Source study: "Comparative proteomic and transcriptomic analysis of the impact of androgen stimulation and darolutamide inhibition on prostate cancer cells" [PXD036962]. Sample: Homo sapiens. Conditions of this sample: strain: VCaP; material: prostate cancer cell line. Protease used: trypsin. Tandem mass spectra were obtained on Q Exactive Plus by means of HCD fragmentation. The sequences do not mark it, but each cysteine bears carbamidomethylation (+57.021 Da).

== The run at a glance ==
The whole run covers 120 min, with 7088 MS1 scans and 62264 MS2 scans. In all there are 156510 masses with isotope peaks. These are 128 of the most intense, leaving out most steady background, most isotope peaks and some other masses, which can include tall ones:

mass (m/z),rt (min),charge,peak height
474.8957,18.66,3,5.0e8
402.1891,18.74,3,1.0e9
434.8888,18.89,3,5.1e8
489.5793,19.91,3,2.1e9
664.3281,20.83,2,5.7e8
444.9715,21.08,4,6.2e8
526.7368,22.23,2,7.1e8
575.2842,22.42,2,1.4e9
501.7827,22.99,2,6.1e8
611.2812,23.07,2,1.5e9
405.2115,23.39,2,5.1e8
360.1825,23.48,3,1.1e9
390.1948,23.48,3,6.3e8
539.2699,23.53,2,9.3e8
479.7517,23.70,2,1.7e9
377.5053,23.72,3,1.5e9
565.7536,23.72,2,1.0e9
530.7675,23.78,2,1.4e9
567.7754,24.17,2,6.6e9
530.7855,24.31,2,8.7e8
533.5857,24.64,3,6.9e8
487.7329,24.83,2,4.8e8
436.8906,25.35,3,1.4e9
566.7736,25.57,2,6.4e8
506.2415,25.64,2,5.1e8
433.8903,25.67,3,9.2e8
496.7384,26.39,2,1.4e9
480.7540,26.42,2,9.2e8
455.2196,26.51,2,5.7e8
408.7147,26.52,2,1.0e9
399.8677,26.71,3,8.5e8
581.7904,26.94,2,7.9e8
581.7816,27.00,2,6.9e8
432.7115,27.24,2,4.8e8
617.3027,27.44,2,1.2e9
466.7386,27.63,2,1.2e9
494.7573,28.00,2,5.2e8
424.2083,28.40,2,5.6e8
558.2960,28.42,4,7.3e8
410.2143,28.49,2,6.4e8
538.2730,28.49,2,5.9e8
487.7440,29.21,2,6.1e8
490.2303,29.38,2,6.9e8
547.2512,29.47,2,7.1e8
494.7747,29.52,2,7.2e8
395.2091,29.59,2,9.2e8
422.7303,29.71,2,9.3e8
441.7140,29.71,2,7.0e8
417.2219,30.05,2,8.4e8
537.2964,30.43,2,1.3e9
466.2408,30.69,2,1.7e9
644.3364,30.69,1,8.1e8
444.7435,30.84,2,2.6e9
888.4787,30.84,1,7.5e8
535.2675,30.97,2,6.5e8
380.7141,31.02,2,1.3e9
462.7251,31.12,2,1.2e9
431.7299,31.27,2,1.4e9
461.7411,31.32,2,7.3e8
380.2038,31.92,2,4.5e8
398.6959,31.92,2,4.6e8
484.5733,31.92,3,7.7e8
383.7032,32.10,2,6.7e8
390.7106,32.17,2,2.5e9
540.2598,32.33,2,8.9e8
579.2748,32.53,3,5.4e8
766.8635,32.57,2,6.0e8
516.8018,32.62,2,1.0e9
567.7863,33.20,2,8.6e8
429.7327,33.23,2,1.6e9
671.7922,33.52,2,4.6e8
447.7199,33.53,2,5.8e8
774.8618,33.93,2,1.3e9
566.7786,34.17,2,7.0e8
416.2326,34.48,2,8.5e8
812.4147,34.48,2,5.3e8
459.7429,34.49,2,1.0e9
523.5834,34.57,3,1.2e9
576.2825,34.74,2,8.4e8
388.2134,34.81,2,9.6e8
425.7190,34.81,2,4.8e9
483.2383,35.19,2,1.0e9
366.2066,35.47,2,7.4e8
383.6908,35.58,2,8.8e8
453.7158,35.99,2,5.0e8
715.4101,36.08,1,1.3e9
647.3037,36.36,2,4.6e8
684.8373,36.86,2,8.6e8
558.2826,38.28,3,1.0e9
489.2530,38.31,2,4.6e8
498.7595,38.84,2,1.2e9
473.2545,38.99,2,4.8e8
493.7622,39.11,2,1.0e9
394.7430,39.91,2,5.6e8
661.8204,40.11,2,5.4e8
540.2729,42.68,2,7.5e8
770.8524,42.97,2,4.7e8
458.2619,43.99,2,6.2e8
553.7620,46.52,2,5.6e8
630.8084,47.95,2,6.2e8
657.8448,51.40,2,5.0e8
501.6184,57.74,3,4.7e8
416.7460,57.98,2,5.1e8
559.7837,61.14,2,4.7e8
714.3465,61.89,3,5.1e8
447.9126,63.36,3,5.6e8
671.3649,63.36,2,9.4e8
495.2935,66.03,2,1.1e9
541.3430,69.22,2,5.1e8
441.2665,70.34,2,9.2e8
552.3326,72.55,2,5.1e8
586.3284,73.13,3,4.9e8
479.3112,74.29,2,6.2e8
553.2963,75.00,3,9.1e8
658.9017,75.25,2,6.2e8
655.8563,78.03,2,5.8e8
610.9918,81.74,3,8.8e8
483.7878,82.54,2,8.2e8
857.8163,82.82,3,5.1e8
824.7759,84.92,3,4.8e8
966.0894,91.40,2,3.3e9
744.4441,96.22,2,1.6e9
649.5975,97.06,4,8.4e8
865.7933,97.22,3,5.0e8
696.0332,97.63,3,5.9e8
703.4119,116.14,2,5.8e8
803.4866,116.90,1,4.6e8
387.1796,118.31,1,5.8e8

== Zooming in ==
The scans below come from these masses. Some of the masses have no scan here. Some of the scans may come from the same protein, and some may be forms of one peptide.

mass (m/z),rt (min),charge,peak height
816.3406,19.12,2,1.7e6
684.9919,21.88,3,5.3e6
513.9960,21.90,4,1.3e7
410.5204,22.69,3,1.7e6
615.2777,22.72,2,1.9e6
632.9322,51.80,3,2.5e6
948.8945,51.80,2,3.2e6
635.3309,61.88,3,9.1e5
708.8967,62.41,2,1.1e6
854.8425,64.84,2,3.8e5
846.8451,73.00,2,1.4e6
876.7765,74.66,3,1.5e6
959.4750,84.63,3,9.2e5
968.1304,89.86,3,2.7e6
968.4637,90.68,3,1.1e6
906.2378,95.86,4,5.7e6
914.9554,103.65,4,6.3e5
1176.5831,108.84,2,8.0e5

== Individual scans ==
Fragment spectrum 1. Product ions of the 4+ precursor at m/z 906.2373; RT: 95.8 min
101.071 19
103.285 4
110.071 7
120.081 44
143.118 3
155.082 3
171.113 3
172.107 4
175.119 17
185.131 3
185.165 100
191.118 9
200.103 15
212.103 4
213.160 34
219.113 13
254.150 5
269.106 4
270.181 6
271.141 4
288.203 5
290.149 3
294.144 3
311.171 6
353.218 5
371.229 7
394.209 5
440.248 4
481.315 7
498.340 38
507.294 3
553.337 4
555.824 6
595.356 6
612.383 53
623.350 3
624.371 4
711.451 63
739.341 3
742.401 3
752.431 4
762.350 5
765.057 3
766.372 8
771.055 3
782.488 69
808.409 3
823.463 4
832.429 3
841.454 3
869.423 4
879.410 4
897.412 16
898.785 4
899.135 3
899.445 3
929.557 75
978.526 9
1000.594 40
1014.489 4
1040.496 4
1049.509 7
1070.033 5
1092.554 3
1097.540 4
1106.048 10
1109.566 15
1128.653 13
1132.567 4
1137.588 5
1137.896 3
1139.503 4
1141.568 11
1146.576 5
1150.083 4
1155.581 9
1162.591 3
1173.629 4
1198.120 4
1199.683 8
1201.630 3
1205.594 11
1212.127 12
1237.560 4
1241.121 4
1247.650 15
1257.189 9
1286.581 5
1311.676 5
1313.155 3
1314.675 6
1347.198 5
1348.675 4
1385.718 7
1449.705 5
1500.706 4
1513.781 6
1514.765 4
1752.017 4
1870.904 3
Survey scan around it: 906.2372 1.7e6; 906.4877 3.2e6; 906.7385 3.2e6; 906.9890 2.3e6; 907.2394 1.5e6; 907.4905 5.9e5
Ranked matches:
- VIGTLEEVHMPQN[+0.9840]GINHPGITALAQAFAVNPLLR | 95%
Source protein: Ran GTPase-activating protein 1 (RANGAP1, P46060)
Annotated peaks: 101.07: immonium Q, 110.07: immonium H, 120.08: immonium F, 143.12: int IG-CO, 155.08: int PG, 171.11: int IG, 172.11: int AQ-CO, 175.12: y1, 185.17: a2, 191.12: int AF-CO, 200.10: int AQ, 212.10: int NP, 213.16: b2, 219.11: int AF, 269.11: int HM, 270.18: b3, 271.14: int AQA, 288.20: y2, 290.15: int AFA, 311.17: int VNP, 353.22: b4-H2O, 371.23: b4, 440.25: int PGITA, 481.32: y4-NH3, 498.34: y4, 553.34: int PGITAL, 612.38: y5, 711.45: y6, 742.40: b7, 782.49: y7, 823.46: b8-H2O, 929.56: y8, 978.53: b9, 1000.59: y9, 1109.57: b10, 1128.65: y10, 1146.58: b22-H2O++, 1155.58: b22++, 1199.68: y11, 1212.13: b23++, 1247.65: b24++, 1257.19: y24++, 1311.68: b25++, 1347.20: b26++, 1449.71: b13, 1752.02: y17, 1870.90: b17

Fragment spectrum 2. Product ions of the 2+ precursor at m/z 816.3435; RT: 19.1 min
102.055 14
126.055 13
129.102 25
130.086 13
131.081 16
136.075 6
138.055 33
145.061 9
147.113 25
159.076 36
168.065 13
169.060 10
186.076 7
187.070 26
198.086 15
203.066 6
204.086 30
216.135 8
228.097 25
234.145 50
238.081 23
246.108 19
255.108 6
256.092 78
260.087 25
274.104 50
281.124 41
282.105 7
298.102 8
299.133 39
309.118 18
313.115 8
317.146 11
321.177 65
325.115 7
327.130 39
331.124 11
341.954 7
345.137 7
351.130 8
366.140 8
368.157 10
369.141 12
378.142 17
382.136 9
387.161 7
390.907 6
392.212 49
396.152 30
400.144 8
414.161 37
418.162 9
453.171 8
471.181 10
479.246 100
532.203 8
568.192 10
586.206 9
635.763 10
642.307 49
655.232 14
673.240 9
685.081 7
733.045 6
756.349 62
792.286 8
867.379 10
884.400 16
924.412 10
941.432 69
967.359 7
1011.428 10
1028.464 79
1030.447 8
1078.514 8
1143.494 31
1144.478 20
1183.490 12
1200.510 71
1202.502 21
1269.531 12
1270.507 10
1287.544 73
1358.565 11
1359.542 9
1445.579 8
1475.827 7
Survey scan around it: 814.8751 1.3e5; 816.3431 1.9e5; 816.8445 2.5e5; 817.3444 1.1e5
Ranked matches:
- EGSASGDSGQNYSASSK | 99%
Source protein: Intraflagellar transport protein 88 homolog (IFT88, Q13099)
Annotated peaks: 102.06: a1, 129.10: y1-H2O, 130.09: y1-NH3, 136.08: immonium Y, 145.06: int GS, 147.11: y1, 159.08: a2, 169.06: b2-H2O, 187.07: b2, 203.07: int DS, 216.14: y2-H2O, 234.15: y2, 246.11: a3, 256.09: b3-H2O, 260.09: int SGD, 274.10: b3, 317.15: a4, 321.18: y3, 327.13: b4-H2O, 331.12: int ASGD, 345.14: b4, 387.16: int SGQN, 392.21: y4, 414.16: b5-H2O, 471.18: b6-H2O, 479.25: y5, 586.21: b7-H2O, 635.76: y13-NH3++, 642.31: y6, 673.24: b8-H2O, 756.35: y7, 867.38: y8-NH3, 884.40: y8, 924.41: y9-NH3, 941.43: y9, 1011.43: y10-NH3, 1028.46: y10, 1143.49: y11, 1183.49: y12-NH3, 1200.51: y12, 1269.53: y13-H2O, 1270.51: y13-NH3, 1287.54: y13, 1358.57: y14

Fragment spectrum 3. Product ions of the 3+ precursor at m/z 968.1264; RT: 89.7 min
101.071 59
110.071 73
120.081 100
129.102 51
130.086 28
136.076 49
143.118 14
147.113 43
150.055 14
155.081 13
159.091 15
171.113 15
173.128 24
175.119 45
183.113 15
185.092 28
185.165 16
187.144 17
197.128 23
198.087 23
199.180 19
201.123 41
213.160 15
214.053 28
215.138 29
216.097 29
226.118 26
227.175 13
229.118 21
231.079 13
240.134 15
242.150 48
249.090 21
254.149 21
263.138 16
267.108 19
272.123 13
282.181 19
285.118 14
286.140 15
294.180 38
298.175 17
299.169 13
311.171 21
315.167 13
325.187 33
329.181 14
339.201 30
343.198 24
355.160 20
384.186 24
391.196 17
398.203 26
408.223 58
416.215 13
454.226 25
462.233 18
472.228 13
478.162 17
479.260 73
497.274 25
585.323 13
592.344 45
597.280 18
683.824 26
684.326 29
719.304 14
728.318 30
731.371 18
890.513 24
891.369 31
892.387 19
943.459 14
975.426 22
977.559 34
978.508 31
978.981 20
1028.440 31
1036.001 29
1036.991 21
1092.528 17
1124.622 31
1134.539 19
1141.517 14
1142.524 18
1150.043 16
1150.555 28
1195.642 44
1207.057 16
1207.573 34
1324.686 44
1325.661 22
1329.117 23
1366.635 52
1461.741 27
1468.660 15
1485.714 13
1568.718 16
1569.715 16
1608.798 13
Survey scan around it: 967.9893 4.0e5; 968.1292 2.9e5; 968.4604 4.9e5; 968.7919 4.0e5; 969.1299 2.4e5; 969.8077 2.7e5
Ranked matches:
- AGLTM[+15.9949]NDIDAFEFHEAFSGQILANFK | 99%
Source protein: Trifunctional enzyme subunit beta, mitochondrial (HADHB, P55084)
Annotated peaks: 101.07: a2, 110.07: immonium H, 120.08: immonium F, 129.10: y1-H2O, 130.09: y1-NH3, 147.11: y1, 240.13: y4++, 242.15: b3, 294.18: y2, 299.17: int GQI, 325.19: b4-H2O, 343.20: b4, 391.20: y3-NH3, 408.22: y3, 462.23: y4-NH3, 472.23: b5-H2O, 478.16: int TM[+15.9949]ND, 479.26: y4, 592.34: y5, 719.30: b7, 731.37: y13++, 890.51: y8, 977.56: y9, 1036.00: y18++, 1092.53: y19++, 1124.62: y10, 1150.04: y20++, 1195.64: y11, 1207.06: y21++, 1324.69: y12, 1461.74: y13, 1608.80: y14

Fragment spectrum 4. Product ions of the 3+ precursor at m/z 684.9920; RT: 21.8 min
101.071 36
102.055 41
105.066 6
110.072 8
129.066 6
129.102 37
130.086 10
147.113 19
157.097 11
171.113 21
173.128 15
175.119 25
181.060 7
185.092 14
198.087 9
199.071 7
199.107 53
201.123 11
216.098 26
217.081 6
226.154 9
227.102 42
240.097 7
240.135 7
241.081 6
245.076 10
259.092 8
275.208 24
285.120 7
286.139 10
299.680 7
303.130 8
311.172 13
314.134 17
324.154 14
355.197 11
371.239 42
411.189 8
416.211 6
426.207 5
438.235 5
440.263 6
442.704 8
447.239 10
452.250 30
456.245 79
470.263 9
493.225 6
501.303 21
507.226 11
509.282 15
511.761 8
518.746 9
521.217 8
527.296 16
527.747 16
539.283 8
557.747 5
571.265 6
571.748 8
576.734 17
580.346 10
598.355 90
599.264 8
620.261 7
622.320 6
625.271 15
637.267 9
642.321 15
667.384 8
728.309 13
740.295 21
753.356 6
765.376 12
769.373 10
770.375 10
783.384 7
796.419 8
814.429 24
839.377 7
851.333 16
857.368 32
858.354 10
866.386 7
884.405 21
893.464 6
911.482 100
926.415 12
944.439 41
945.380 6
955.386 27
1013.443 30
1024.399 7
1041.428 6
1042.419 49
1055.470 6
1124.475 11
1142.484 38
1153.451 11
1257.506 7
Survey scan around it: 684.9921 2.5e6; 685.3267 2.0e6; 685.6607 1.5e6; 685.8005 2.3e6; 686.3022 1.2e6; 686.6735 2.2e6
Ranked matches:
- TPSPKEEDEEPESPPEKK | 99%
Source protein: Nuclear ubiquitous casein and cyclin-dependent kinase substrate 1 (NUCKS1, Q9H1E3)
Annotated peaks: 102.06: immonium E, 129.10: y1-H2O, 130.09: y1-NH3, 147.11: y1, 157.10: int PS-CO, 171.11: a2, 185.09: int PS, 199.07: int ES-H2O, 199.11: b2, 217.08: int ES, 226.15: int PK, 227.10: int EP, 241.08: int EE-H2O, 245.08: int ED, 259.09: int EE, 275.21: y2, 286.14: b3, 299.68: y5++, 314.13: int PES, 324.15: int PPE, 355.20: int PKE, 411.19: int PESP, 442.70: b8++, 447.24: y8-H2O++, 452.25: int PPEK, 456.25: y8++, 501.30: y4, 507.23: b9++, 511.76: y9-H2O++, 539.28: int PSPKE, 571.75: b10++, 580.35: y5-H2O, 598.36: y5, 599.26: int PKEED, 622.32: b6-H2O, 728.31: b13++, 769.37: b7, 796.42: y7-H2O, 814.43: y7, 866.39: b8-H2O, 884.41: b8, 893.46: y8-H2O, 911.48: y8, 1013.44: b9, 1124.48: b10-H2O, 1142.48: b10

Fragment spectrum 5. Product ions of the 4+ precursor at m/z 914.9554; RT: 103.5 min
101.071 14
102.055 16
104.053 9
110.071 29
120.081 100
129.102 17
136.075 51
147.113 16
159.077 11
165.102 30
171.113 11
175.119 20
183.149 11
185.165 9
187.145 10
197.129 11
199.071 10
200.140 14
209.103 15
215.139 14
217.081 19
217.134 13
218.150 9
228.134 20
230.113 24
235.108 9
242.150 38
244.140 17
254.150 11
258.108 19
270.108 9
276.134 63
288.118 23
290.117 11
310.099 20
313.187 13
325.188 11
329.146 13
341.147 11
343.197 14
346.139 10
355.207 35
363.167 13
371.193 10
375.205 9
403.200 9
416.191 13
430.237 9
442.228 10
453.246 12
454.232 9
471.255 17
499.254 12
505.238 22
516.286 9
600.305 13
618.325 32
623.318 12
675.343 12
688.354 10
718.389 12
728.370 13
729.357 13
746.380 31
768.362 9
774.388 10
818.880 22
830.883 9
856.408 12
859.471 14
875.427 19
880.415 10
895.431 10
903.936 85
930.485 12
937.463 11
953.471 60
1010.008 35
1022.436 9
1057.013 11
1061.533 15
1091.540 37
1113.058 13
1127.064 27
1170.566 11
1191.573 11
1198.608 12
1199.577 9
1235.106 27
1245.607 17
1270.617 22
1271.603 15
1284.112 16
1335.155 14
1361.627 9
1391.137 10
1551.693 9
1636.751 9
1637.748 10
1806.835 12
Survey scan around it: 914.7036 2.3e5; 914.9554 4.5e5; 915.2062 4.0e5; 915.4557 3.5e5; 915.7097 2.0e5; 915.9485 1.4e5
Ranked matches: unassigned

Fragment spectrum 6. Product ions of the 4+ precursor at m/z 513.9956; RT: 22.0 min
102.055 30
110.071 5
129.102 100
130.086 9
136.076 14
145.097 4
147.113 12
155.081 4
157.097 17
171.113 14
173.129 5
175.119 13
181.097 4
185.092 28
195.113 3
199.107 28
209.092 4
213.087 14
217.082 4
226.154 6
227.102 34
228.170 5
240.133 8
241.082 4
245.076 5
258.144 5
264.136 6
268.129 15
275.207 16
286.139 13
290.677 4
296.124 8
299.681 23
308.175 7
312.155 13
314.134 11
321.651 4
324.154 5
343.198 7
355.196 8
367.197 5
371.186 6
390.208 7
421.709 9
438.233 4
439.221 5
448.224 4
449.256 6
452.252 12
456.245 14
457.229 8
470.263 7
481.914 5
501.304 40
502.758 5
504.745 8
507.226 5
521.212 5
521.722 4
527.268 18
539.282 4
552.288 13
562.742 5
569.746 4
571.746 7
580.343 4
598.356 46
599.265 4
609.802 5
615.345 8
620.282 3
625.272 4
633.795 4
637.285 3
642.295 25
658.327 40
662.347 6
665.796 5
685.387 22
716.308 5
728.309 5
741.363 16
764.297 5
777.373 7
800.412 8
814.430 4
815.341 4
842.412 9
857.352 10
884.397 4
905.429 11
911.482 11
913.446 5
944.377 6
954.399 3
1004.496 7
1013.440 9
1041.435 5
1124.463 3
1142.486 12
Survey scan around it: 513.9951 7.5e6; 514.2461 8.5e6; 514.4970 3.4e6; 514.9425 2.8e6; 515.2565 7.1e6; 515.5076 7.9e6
Same neutral mass as scan 4, in a different charge state and at about the same time. Recurring here: that scan's y1, y2, y4, y5, y5++, y7, y8 and y8++.
Ranked matches:
- TPSPKEEDEEPESPPEKK | 98%
Source protein: Nuclear ubiquitous casein and cyclin-dependent kinase substrate 1 (NUCKS1, Q9H1E3)
Annotated peaks: 102.06: immonium E, 129.10: y1-H2O, 130.09: y1-NH3, 147.11: y1, 171.11: a2, 181.10: b2-H2O, 199.11: b2, 258.14: a3, 268.13: b3-H2O, 275.21: y2, 286.14: b3, 290.68: y5-H2O++, 296.12: int PES-H2O, 299.68: y5++, 312.16: b6-NH3++, 314.13: int PES, 324.15: int PPE, 343.20: y6++, 355.20: int PKE, 452.25: int PPEK, 456.25: y8++, 501.30: y4, 507.23: b9++, 539.28: int PSPKE, 562.74: b10-H2O++, 571.75: b10++, 580.34: y5-H2O, 598.36: y5, 599.27: int PKEED, 633.80: y11-H2O++, 637.29: int PESPPE, 685.39: y6, 728.31: b13++, 814.43: y7, 884.40: b8, 911.48: y8, 1013.44: b9, 1142.49: b10
Probably co-isolated: VKPDVVQDKETER [z=3] - 175.12: y1, 228.17: b2, 662.35: y5, 777.37: y6, 905.43: y7, 1004.50: y8

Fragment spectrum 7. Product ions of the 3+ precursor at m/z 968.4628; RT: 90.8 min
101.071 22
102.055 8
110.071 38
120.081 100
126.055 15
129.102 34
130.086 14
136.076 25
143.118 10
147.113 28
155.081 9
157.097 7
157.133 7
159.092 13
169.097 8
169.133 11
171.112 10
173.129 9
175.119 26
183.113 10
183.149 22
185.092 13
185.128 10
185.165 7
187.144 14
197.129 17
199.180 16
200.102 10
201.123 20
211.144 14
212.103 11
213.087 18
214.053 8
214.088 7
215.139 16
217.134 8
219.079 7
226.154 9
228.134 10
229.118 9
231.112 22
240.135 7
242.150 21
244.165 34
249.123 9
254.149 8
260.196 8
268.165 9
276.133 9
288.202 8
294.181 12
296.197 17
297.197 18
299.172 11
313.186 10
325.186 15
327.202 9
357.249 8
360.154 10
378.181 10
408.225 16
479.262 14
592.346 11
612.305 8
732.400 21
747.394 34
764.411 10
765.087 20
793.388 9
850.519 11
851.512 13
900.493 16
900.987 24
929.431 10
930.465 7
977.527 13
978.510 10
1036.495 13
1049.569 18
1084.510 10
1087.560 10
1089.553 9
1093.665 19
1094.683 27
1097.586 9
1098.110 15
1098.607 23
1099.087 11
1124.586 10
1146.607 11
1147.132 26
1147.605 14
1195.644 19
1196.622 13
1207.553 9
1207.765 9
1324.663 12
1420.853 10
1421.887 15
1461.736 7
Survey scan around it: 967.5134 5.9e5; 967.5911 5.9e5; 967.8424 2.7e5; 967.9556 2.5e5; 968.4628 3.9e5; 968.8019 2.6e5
Ranked matches:
- AGLTM[+15.9949]NDIDAFEFHEAFSGQILANFK at M+1 | 65%
- AGLTM[+15.9949]N[+0.9840]DIDAFEFHEAFSGQILANFK | 20%
Source protein: Trifunctional enzyme subunit beta, mitochondrial (HADHB, P55084)
Annotated peaks under the best match: 101.07: a2, 102.06: immonium E, 110.07: immonium H, 120.08: immonium F, 129.10: y1-H2O, 130.09: y1-NH3, 147.11: y1, 240.14: y4++, 242.15: b3, 294.18: y2, 299.17: int GQI, 325.19: b4-H2O, 408.23: y3, 479.26: y4, 592.35: y5, 1195.64: y11, 1461.74: y13

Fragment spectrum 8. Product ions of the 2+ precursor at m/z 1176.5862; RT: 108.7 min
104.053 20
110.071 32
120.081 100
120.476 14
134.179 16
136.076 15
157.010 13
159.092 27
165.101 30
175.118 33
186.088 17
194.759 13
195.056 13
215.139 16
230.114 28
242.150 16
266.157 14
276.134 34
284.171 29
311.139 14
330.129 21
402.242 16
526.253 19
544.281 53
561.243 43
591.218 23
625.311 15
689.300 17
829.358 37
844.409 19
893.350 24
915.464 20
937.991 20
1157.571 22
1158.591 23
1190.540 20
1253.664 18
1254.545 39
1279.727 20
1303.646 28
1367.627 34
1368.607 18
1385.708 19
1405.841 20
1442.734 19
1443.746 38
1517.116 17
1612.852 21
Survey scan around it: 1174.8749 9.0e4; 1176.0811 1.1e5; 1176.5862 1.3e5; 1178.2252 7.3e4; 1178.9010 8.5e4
Ranked matches:
- TLEEAVNNIITFLGM[+15.9949]QPCER at M+1 | 70%
- TLEEAVN[+0.9840]NIITFLGM[+15.9949]QPCER | 5%
Source protein: Coatomer subunit gamma-2 (COPG2, Q9UBF2), if the peptide is right
Annotated peaks under the best match: 104.05: immonium M, 120.08: immonium F, 175.12: y1, 215.14: b2, 330.13: int EEA, 526.25: b5-H2O, 561.24: y4, 625.31: b6-H2O, 689.30: y5, 829.36: y7-CH4SO, 893.35: y7, 1254.55: y10, 1303.65: y11-CH4SO, 1367.63: y11

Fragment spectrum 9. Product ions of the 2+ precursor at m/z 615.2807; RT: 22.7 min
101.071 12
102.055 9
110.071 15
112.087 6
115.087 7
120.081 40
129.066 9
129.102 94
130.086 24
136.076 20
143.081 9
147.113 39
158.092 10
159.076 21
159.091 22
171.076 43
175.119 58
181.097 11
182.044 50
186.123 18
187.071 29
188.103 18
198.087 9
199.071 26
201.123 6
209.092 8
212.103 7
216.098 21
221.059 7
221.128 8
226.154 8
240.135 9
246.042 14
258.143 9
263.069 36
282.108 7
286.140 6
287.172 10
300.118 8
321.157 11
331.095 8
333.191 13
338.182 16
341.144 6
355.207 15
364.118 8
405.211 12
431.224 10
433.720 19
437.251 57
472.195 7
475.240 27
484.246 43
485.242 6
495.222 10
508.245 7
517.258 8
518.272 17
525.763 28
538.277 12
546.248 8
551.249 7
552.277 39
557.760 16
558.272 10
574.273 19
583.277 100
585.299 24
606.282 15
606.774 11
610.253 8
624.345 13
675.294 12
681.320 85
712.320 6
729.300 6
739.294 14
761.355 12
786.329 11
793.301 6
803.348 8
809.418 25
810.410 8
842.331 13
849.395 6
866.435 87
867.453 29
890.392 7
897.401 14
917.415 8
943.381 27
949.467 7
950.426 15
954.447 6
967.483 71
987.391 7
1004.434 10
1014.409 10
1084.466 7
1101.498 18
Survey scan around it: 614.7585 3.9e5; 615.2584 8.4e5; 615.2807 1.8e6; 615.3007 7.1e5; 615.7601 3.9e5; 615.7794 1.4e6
Ranked matches:
- DM[+15.9949]TGKEDVYR | 99%
Source protein: Coatomer subunit gamma-2 (COPG2, Q9UBF2)
Annotated peaks: 102.06: immonium E, 112.09: immonium R-NH3, 136.08: immonium Y, 158.09: y1-NH3, 175.12: y1, 199.07: b2-CH4SO, 263.07: b2, 287.17: int TGK, 300.12: b3-CH4SO, 321.16: y2-NH3, 338.18: y2, 364.12: b3, 405.21: y6++, 433.72: y7++, 437.25: y3, 475.24: y8-H2O++, 484.25: y8++, 525.76: y9-CH4SO++, 552.28: y4, 557.76: y9++, 583.28: parent-CH4SO++, 681.32: y5, 729.30: b7-CH4SO, 793.30: b7, 809.42: y6, 866.44: y7, 949.47: y8-H2O, 967.48: y8

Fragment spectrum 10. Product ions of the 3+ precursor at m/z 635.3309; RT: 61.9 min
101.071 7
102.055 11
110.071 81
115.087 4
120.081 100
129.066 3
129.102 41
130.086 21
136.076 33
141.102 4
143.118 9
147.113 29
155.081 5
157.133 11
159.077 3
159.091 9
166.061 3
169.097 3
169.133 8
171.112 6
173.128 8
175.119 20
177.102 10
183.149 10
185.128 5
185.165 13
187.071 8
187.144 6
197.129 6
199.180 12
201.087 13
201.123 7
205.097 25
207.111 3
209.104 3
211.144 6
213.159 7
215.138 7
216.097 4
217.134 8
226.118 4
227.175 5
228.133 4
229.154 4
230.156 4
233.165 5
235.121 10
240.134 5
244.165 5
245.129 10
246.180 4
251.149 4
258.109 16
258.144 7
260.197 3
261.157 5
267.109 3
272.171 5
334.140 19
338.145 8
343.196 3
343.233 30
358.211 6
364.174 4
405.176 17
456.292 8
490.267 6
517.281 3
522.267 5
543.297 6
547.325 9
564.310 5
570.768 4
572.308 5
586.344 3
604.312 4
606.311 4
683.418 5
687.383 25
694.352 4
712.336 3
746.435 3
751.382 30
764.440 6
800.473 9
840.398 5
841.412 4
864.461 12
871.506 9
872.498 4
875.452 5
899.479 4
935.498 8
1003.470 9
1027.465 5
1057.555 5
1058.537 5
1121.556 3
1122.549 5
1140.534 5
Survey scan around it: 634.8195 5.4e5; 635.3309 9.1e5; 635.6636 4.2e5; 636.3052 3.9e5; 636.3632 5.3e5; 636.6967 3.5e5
Ranked matches:
- HPFLVGLHYSFQTTEK | 90%
Source protein: Serine/threonine-protein kinase Sgk3 (SGK3, Q96BR1)
Annotated peaks: 101.07: immonium Q, 102.06: immonium E, 110.07: immonium H, 120.08: immonium F, 129.10: y1-H2O, 130.09: y1-NH3, 136.08: immonium Y, 147.11: y1, 235.12: b2, 258.14: y2-H2O, 358.21: int PFL, 364.17: b3-H2O, 570.77: y9++, 606.31: y5, 746.44: b7-H2O, 764.44: b7, 840.40: y7, 875.45: y15-NH3++, 1003.47: y8, 1140.53: y9

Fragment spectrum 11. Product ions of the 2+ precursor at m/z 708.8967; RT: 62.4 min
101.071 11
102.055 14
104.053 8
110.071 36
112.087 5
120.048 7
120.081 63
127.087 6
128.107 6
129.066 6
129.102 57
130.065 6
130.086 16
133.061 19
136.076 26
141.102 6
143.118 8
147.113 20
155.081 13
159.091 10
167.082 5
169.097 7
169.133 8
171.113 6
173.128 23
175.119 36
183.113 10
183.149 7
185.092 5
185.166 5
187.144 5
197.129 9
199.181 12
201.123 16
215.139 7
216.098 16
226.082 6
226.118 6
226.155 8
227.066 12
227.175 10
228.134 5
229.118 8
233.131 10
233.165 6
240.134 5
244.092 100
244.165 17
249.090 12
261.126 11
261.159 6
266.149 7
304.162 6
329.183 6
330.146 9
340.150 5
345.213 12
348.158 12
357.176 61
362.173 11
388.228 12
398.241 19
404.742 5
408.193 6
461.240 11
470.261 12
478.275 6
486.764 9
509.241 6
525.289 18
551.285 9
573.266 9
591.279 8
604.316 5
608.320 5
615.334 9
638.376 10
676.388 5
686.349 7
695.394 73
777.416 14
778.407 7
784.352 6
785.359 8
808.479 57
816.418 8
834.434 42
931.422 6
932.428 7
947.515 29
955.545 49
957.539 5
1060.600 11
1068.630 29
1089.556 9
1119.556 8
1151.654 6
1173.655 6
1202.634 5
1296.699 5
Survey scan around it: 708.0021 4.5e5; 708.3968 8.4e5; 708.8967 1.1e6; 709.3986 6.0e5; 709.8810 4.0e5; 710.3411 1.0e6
Ranked matches:
- DQLLLGPTYATPK | 90%
Source protein: Trifunctional enzyme subunit beta, mitochondrial (HADHB, P55084)
Annotated peaks: 101.07: immonium Q, 129.10: y1-H2O, 130.09: y1-NH3, 136.08: immonium Y, 147.11: y1, 216.10: a2, 226.08: b2-H2O, 226.16: y2-H2O, 227.07: b2-NH3, 244.09: b2, 244.17: y2, 329.18: a3, 340.15: b3-NH3, 345.21: y3, 357.18: b3, 362.17: int PTY, 398.24: y4-H2O, 470.26: b4, 777.42: y7, 816.42: y8-H2O, 834.43: y8, 947.52: y9, 1060.60: y10

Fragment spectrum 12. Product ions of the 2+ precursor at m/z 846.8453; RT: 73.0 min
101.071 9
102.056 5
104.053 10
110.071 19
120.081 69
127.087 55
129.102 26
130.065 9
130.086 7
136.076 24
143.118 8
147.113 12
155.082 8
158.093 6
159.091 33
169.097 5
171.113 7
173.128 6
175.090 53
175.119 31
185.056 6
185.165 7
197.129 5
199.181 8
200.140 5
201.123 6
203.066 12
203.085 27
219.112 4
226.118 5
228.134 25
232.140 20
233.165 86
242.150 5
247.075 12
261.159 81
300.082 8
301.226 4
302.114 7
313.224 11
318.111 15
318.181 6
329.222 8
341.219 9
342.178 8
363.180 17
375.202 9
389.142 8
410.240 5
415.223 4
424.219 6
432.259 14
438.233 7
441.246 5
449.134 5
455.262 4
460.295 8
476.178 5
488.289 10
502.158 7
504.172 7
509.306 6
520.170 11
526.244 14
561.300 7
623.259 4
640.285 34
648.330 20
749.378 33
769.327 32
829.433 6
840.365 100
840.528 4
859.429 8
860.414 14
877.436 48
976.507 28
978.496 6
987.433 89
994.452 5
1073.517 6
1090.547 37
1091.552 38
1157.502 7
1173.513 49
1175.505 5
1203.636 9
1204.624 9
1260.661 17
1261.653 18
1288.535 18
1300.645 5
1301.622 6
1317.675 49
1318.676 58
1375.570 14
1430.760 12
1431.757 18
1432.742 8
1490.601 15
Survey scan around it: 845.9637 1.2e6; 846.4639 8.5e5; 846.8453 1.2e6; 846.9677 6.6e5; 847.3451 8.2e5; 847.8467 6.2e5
Ranked matches:
- AMDSDWFAENYMGR | 99%
Source protein: Trifunctional enzyme subunit beta, mitochondrial (HADHB, P55084)
Annotated peaks: 102.06: immonium E, 104.05: immonium M, 120.08: immonium F, 136.08: immonium Y, 158.09: y1-NH3, 159.09: immonium W, 175.09: a2, 175.12: y1, 203.09: b2, 232.14: y2, 318.11: b3, 363.18: y3, 389.14: int SDW, 449.13: int MDSD, 502.16: b5-H2O, 504.17: int DSDW, 520.17: b5, 526.24: y4, 623.26: y5-NH3, 640.29: y5, 769.33: y6, 840.37: y7, 987.43: y8, 1173.51: y9, 1288.54: y10, 1375.57: y11, 1490.60: y12
Probably co-isolated: LFIGGLNVQTSESGLR [z=2] - 261.16: b2, 432.26: y4, 488.29: b5, 561.30: y5, 648.33: y6, 749.38: y7, 877.44: y8, 976.51: y9, 1090.55: y10, 1203.64: y11, 1317.68: y13, 1430.76: y14

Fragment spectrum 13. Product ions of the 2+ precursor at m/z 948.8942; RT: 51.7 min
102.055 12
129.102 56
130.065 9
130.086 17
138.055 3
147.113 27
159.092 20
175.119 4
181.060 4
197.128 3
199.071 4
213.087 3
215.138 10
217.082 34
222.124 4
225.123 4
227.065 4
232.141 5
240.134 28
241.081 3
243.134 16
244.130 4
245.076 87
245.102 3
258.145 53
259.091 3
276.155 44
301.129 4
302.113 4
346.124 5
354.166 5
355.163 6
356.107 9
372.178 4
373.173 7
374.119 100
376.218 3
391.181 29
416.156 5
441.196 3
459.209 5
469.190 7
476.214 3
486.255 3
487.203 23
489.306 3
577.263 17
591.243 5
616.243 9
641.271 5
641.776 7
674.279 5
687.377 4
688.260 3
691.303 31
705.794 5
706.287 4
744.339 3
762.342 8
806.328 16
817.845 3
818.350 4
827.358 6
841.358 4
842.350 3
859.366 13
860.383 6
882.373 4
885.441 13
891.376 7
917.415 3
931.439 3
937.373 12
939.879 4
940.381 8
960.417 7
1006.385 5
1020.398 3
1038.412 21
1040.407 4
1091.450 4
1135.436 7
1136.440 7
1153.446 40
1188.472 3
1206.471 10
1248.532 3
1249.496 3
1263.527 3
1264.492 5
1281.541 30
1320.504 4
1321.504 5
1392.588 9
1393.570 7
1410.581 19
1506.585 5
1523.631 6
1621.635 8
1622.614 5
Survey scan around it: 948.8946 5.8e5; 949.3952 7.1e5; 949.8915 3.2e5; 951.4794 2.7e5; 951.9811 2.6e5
Ranked matches:
- DEELEKDTMDNWDEK | 99%
Source protein: Zinc finger CCCH domain-containing protein 15 (ZC3H15, Q8WU90)
Annotated peaks: 102.06: immonium E, 129.10: y1-H2O, 130.09: y1-NH3, 147.11: y1, 159.09: immonium W, 215.14: int EL-CO, 217.08: a2, 225.12: int EL-H2O, 227.07: b2-H2O, 241.08: int EE-H2O, 243.13: int EL, 244.13: int KD, 245.08: b2, 258.15: y2-H2O, 259.09: int EE, 276.16: y2, 301.13: int NW, 302.11: int WD, 346.12: a3, 354.17: int EEL-H2O, 356.11: b3-H2O, 372.18: int EEL, 373.17: y3-H2O, 374.12: b3, 391.18: y3, 416.16: int DNW, 459.21: a4, 469.19: y7++, 476.21: int KDTM, 486.26: int LEKD, 487.20: b4, 577.26: y4, 616.24: b5, 641.27: y10++, 641.78: y10++ isotope, 674.28: y5-NH3, 691.30: y5, 705.79: y11++, 744.34: b6, 762.34: y12++, 806.33: y6, 817.85: y13-H2O++, 818.35: y13-NH3++, 841.36: b7-H2O, 842.35: b7-NH3, 859.37: b7, 882.37: y14-H2O++, 891.38: y14++, 937.37: y7, 939.88: parent-H2O++, 940.38: parent-NH3++, 960.42: b8, 1020.40: y8-H2O, 1038.41: y8, 1091.45: b9, 1135.44: y9-H2O, 1136.44: y9-H2O isotope, 1153.45: y9, 1188.47: b10-H2O, 1206.47: b10, 1263.53: y10-H2O, 1281.54: y10, 1392.59: y11-H2O, 1393.57: y11-NH3, 1410.58: y11, 1506.59: b12, 1621.64: b13

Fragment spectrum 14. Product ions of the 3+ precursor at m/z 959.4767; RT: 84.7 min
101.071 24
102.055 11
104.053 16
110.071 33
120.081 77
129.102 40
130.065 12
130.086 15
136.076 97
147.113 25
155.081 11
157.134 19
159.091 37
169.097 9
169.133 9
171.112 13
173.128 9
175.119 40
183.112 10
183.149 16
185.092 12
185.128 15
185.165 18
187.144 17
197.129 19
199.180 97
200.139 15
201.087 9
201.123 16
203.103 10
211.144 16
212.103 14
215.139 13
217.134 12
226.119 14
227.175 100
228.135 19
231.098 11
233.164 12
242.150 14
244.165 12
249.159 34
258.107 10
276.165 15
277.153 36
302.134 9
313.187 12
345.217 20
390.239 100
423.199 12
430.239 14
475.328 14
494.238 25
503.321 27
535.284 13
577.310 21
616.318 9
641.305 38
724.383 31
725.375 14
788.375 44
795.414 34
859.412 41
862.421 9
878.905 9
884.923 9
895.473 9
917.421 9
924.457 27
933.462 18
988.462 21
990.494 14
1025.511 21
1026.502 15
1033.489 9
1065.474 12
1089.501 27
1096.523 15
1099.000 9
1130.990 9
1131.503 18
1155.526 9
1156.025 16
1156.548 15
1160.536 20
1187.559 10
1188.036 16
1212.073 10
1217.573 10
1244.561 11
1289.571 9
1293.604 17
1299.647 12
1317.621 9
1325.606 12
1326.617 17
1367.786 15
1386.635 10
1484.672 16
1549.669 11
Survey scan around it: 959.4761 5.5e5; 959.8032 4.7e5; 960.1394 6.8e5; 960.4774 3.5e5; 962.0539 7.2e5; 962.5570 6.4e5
Ranked matches:
- ILYLLNQGEHFGTTEATEAFFAM[+15.9949]TR | 90%
Source protein: Coatomer subunit gamma-2 (COPG2, Q9UBF2)
Annotated peaks: 101.07: immonium Q, 102.06: immonium E, 104.05: immonium M, 110.07: immonium H, 120.08: immonium F, 136.08: immonium Y, 175.12: y1, 199.18: a2, 200.14: int LN-CO, 201.09: int EA, 203.10: y3-H2O++, 212.10: y3++, 227.18: b2, 228.14: int LN, 231.10: int TE, 249.16: int LY-CO, 276.17: y2, 277.15: int LY, 302.13: int TEA, 390.24: b3, 423.20: y3, 430.24: y4-CH4SO, 475.33: a4, 494.24: y4, 503.32: b4, 577.31: y5-CH4SO, 641.31: y5, 788.38: y6, 795.41: y7-CH4SO, 859.41: y7, 924.46: y8-CH4SO, 988.46: y8, 1065.47: y19-NH3++, 1089.50: y9, 1099.00: y20-CH4SO++, 1130.99: y20++, 1160.54: y10, 1187.56: y21++, 1289.57: y11, 1325.61: y23++

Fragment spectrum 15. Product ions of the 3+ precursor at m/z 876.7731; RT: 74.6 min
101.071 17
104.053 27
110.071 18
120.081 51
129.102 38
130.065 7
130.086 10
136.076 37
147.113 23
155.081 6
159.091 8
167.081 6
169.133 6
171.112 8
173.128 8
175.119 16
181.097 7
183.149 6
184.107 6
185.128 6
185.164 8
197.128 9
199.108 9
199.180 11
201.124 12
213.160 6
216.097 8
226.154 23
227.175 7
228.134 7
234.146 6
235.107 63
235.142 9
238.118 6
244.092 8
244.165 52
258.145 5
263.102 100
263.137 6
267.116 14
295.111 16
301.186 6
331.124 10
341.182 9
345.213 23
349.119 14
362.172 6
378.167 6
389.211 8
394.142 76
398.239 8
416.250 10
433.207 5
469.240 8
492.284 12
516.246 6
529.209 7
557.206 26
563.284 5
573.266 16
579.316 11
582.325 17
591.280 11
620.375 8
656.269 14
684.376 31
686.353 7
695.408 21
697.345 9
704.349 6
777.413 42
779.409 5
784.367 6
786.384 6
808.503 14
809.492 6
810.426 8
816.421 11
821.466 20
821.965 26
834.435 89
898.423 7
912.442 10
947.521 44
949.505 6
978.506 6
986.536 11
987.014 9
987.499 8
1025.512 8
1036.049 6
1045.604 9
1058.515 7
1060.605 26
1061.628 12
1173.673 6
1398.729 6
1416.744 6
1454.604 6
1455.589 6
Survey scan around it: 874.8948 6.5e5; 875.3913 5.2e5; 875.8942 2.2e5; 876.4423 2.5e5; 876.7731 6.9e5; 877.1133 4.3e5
Ranked matches:
- DFMYVSQDPKDQLLLGPTYATPK at M+1 | 85%
Source protein: Trifunctional enzyme subunit beta, mitochondrial (HADHB, P55084)
Annotated peaks: 101.07: immonium Q, 104.05: immonium M, 120.08: immonium F, 129.10: y1-H2O, 130.09: y1-NH3, 136.08: immonium Y, 147.11: y1, 155.08: int GP, 171.11: int LG, 181.10: int PT-H2O, 199.11: int PT, 199.18: int LL-CO, 216.10: int SQ, 226.15: y2-H2O, 227.18: int LL, 235.11: a2, 235.14: int YV-CO, 244.09: int QD, 244.17: y2, 263.10: b2, 263.14: int YV, 267.12: int MY-CO, 295.11: int MY, 331.12: int SQD, 341.18: int DPK, 345.21: y3, 362.17: int PTY, 389.21: y7++, 394.14: b3, 398.24: y4-H2O, 416.25: y4, 433.21: int PTYA, 469.24: int QDPK, 529.21: a4, 557.21: b4, 579.32: y5, 582.33: int PKDQL, 656.27: b5, 695.41: int PKDQLL, 777.41: y7, 784.37: b13++, 816.42: y8-H2O, 821.47: y15++, 821.97: y15++ isotope, 834.44: y8, 947.52: y9, 1036.05: y19++, 1060.61: y10, 1173.67: y11

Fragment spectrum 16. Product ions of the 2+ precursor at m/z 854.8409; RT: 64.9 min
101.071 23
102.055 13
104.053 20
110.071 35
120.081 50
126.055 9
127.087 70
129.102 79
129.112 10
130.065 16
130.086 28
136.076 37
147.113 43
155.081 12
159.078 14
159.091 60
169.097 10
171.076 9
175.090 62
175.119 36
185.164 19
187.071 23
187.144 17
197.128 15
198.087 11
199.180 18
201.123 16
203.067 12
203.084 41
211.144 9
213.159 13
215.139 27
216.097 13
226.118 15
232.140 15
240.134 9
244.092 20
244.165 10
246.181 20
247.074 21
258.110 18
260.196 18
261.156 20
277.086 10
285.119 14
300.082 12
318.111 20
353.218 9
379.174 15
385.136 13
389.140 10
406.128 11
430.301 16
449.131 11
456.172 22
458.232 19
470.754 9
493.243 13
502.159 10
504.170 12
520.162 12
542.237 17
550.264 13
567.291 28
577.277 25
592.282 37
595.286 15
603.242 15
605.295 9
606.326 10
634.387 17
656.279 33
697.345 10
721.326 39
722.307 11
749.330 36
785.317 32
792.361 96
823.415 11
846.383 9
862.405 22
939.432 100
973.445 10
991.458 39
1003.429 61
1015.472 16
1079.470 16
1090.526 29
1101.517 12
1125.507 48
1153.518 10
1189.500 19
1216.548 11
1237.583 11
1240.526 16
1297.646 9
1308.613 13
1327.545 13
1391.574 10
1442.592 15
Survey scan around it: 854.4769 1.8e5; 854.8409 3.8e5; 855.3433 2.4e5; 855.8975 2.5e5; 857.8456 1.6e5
Against scan 12, the neutral mass is about 15.99 Da heavier. The peaks in common include that scan's b2, b3, b5, y1 and y2. Moved by the same mass: that scan's y3 to 379.17, y4 to 542.24, y5 to 656.28, y6 to 785.32, y8 to 1003.43.
Ranked matches:
- AMDSDWFAENYM[+15.9949]GR | 99%
Source protein: Trifunctional enzyme subunit beta, mitochondrial (HADHB, P55084)
Annotated peaks: 102.06: immonium E, 104.05: immonium M, 120.08: immonium F, 129.11: immonium R, 136.08: immonium Y, 159.09: immonium W, 175.09: a2, 175.12: y1, 203.08: b2, 232.14: y2, 318.11: b3, 379.17: y3, 449.13: int MDSD, 502.16: b5-H2O, 504.17: int DSDW, 520.16: b5, 542.24: y4, 592.28: y5-CH4SO, 656.28: y5, 721.33: y6-CH4SO, 785.32: y6, 792.36: y7-CH4SO, 939.43: y8-CH4SO, 1003.43: y8, 1125.51: y9-CH4SO, 1189.50: y9, 1391.57: y11, 1442.59: y12-CH4SO

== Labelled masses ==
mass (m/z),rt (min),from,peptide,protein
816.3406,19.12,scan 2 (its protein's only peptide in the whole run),EGSASGDSGQNYSASSK,IFT88 (rests on one peptide)
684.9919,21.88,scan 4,TPSPKEEDEEPESPPEKK,NUCKS1
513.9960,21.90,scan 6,TPSPKEEDEEPESPPEKK,NUCKS1
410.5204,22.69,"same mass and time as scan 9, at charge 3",DM[+15.9949]TGKEDVYR,COPG2
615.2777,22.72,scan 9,DM[+15.9949]TGKEDVYR,COPG2
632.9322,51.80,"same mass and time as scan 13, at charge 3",DEELEKDTMDNWDEK,ZC3H15
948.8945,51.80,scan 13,DEELEKDTMDNWDEK,ZC3H15
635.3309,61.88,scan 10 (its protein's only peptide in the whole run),HPFLVGLHYSFQTTEK,SGK3 (rests on one peptide)
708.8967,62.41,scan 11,DQLLLGPTYATPK,HADHB
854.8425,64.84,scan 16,AMDSDWFAENYM[+15.9949]GR,HADHB
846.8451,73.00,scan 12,AMDSDWFAENYMGR,HADHB
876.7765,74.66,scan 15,DFMYVSQDPKDQLLLGPTYATPK at M+1,HADHB
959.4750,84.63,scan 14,ILYLLNQGEHFGTTEATEAFFAM[+15.9949]TR,COPG2
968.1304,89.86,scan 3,AGLTM[+15.9949]NDIDAFEFHEAFSGQILANFK,HADHB
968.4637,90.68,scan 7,AGLTM[+15.9949]NDIDAFEFHEAFSGQILANFK at M+1 (modification uncertain),HADHB
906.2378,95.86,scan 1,VIGTLEEVHMPQN[+0.9840]GINHPGITALAQAFAVNPLLR,RANGAP1
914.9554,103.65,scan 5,unassigned,-
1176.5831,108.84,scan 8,TLEEAVNNIITFLGM[+15.9949]QPCER at M+1 (uncertain),"COPG2, if the peptide is right"

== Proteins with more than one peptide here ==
- Scans 3, 7, 11, 12, 15 and 16: 4 peptides of Trifunctional enzyme subunit beta, mitochondrial (HADHB, P55084). These scans cover residues 339-361 and 366-405 of its 474 residues.
- Scans 9 and 14: 2 peptides of Coatomer subunit gamma-2 (COPG2, Q9UBF2). These scans cover residues 51-75 and 112-121 of its 871 residues. Scan 8 may belong here too.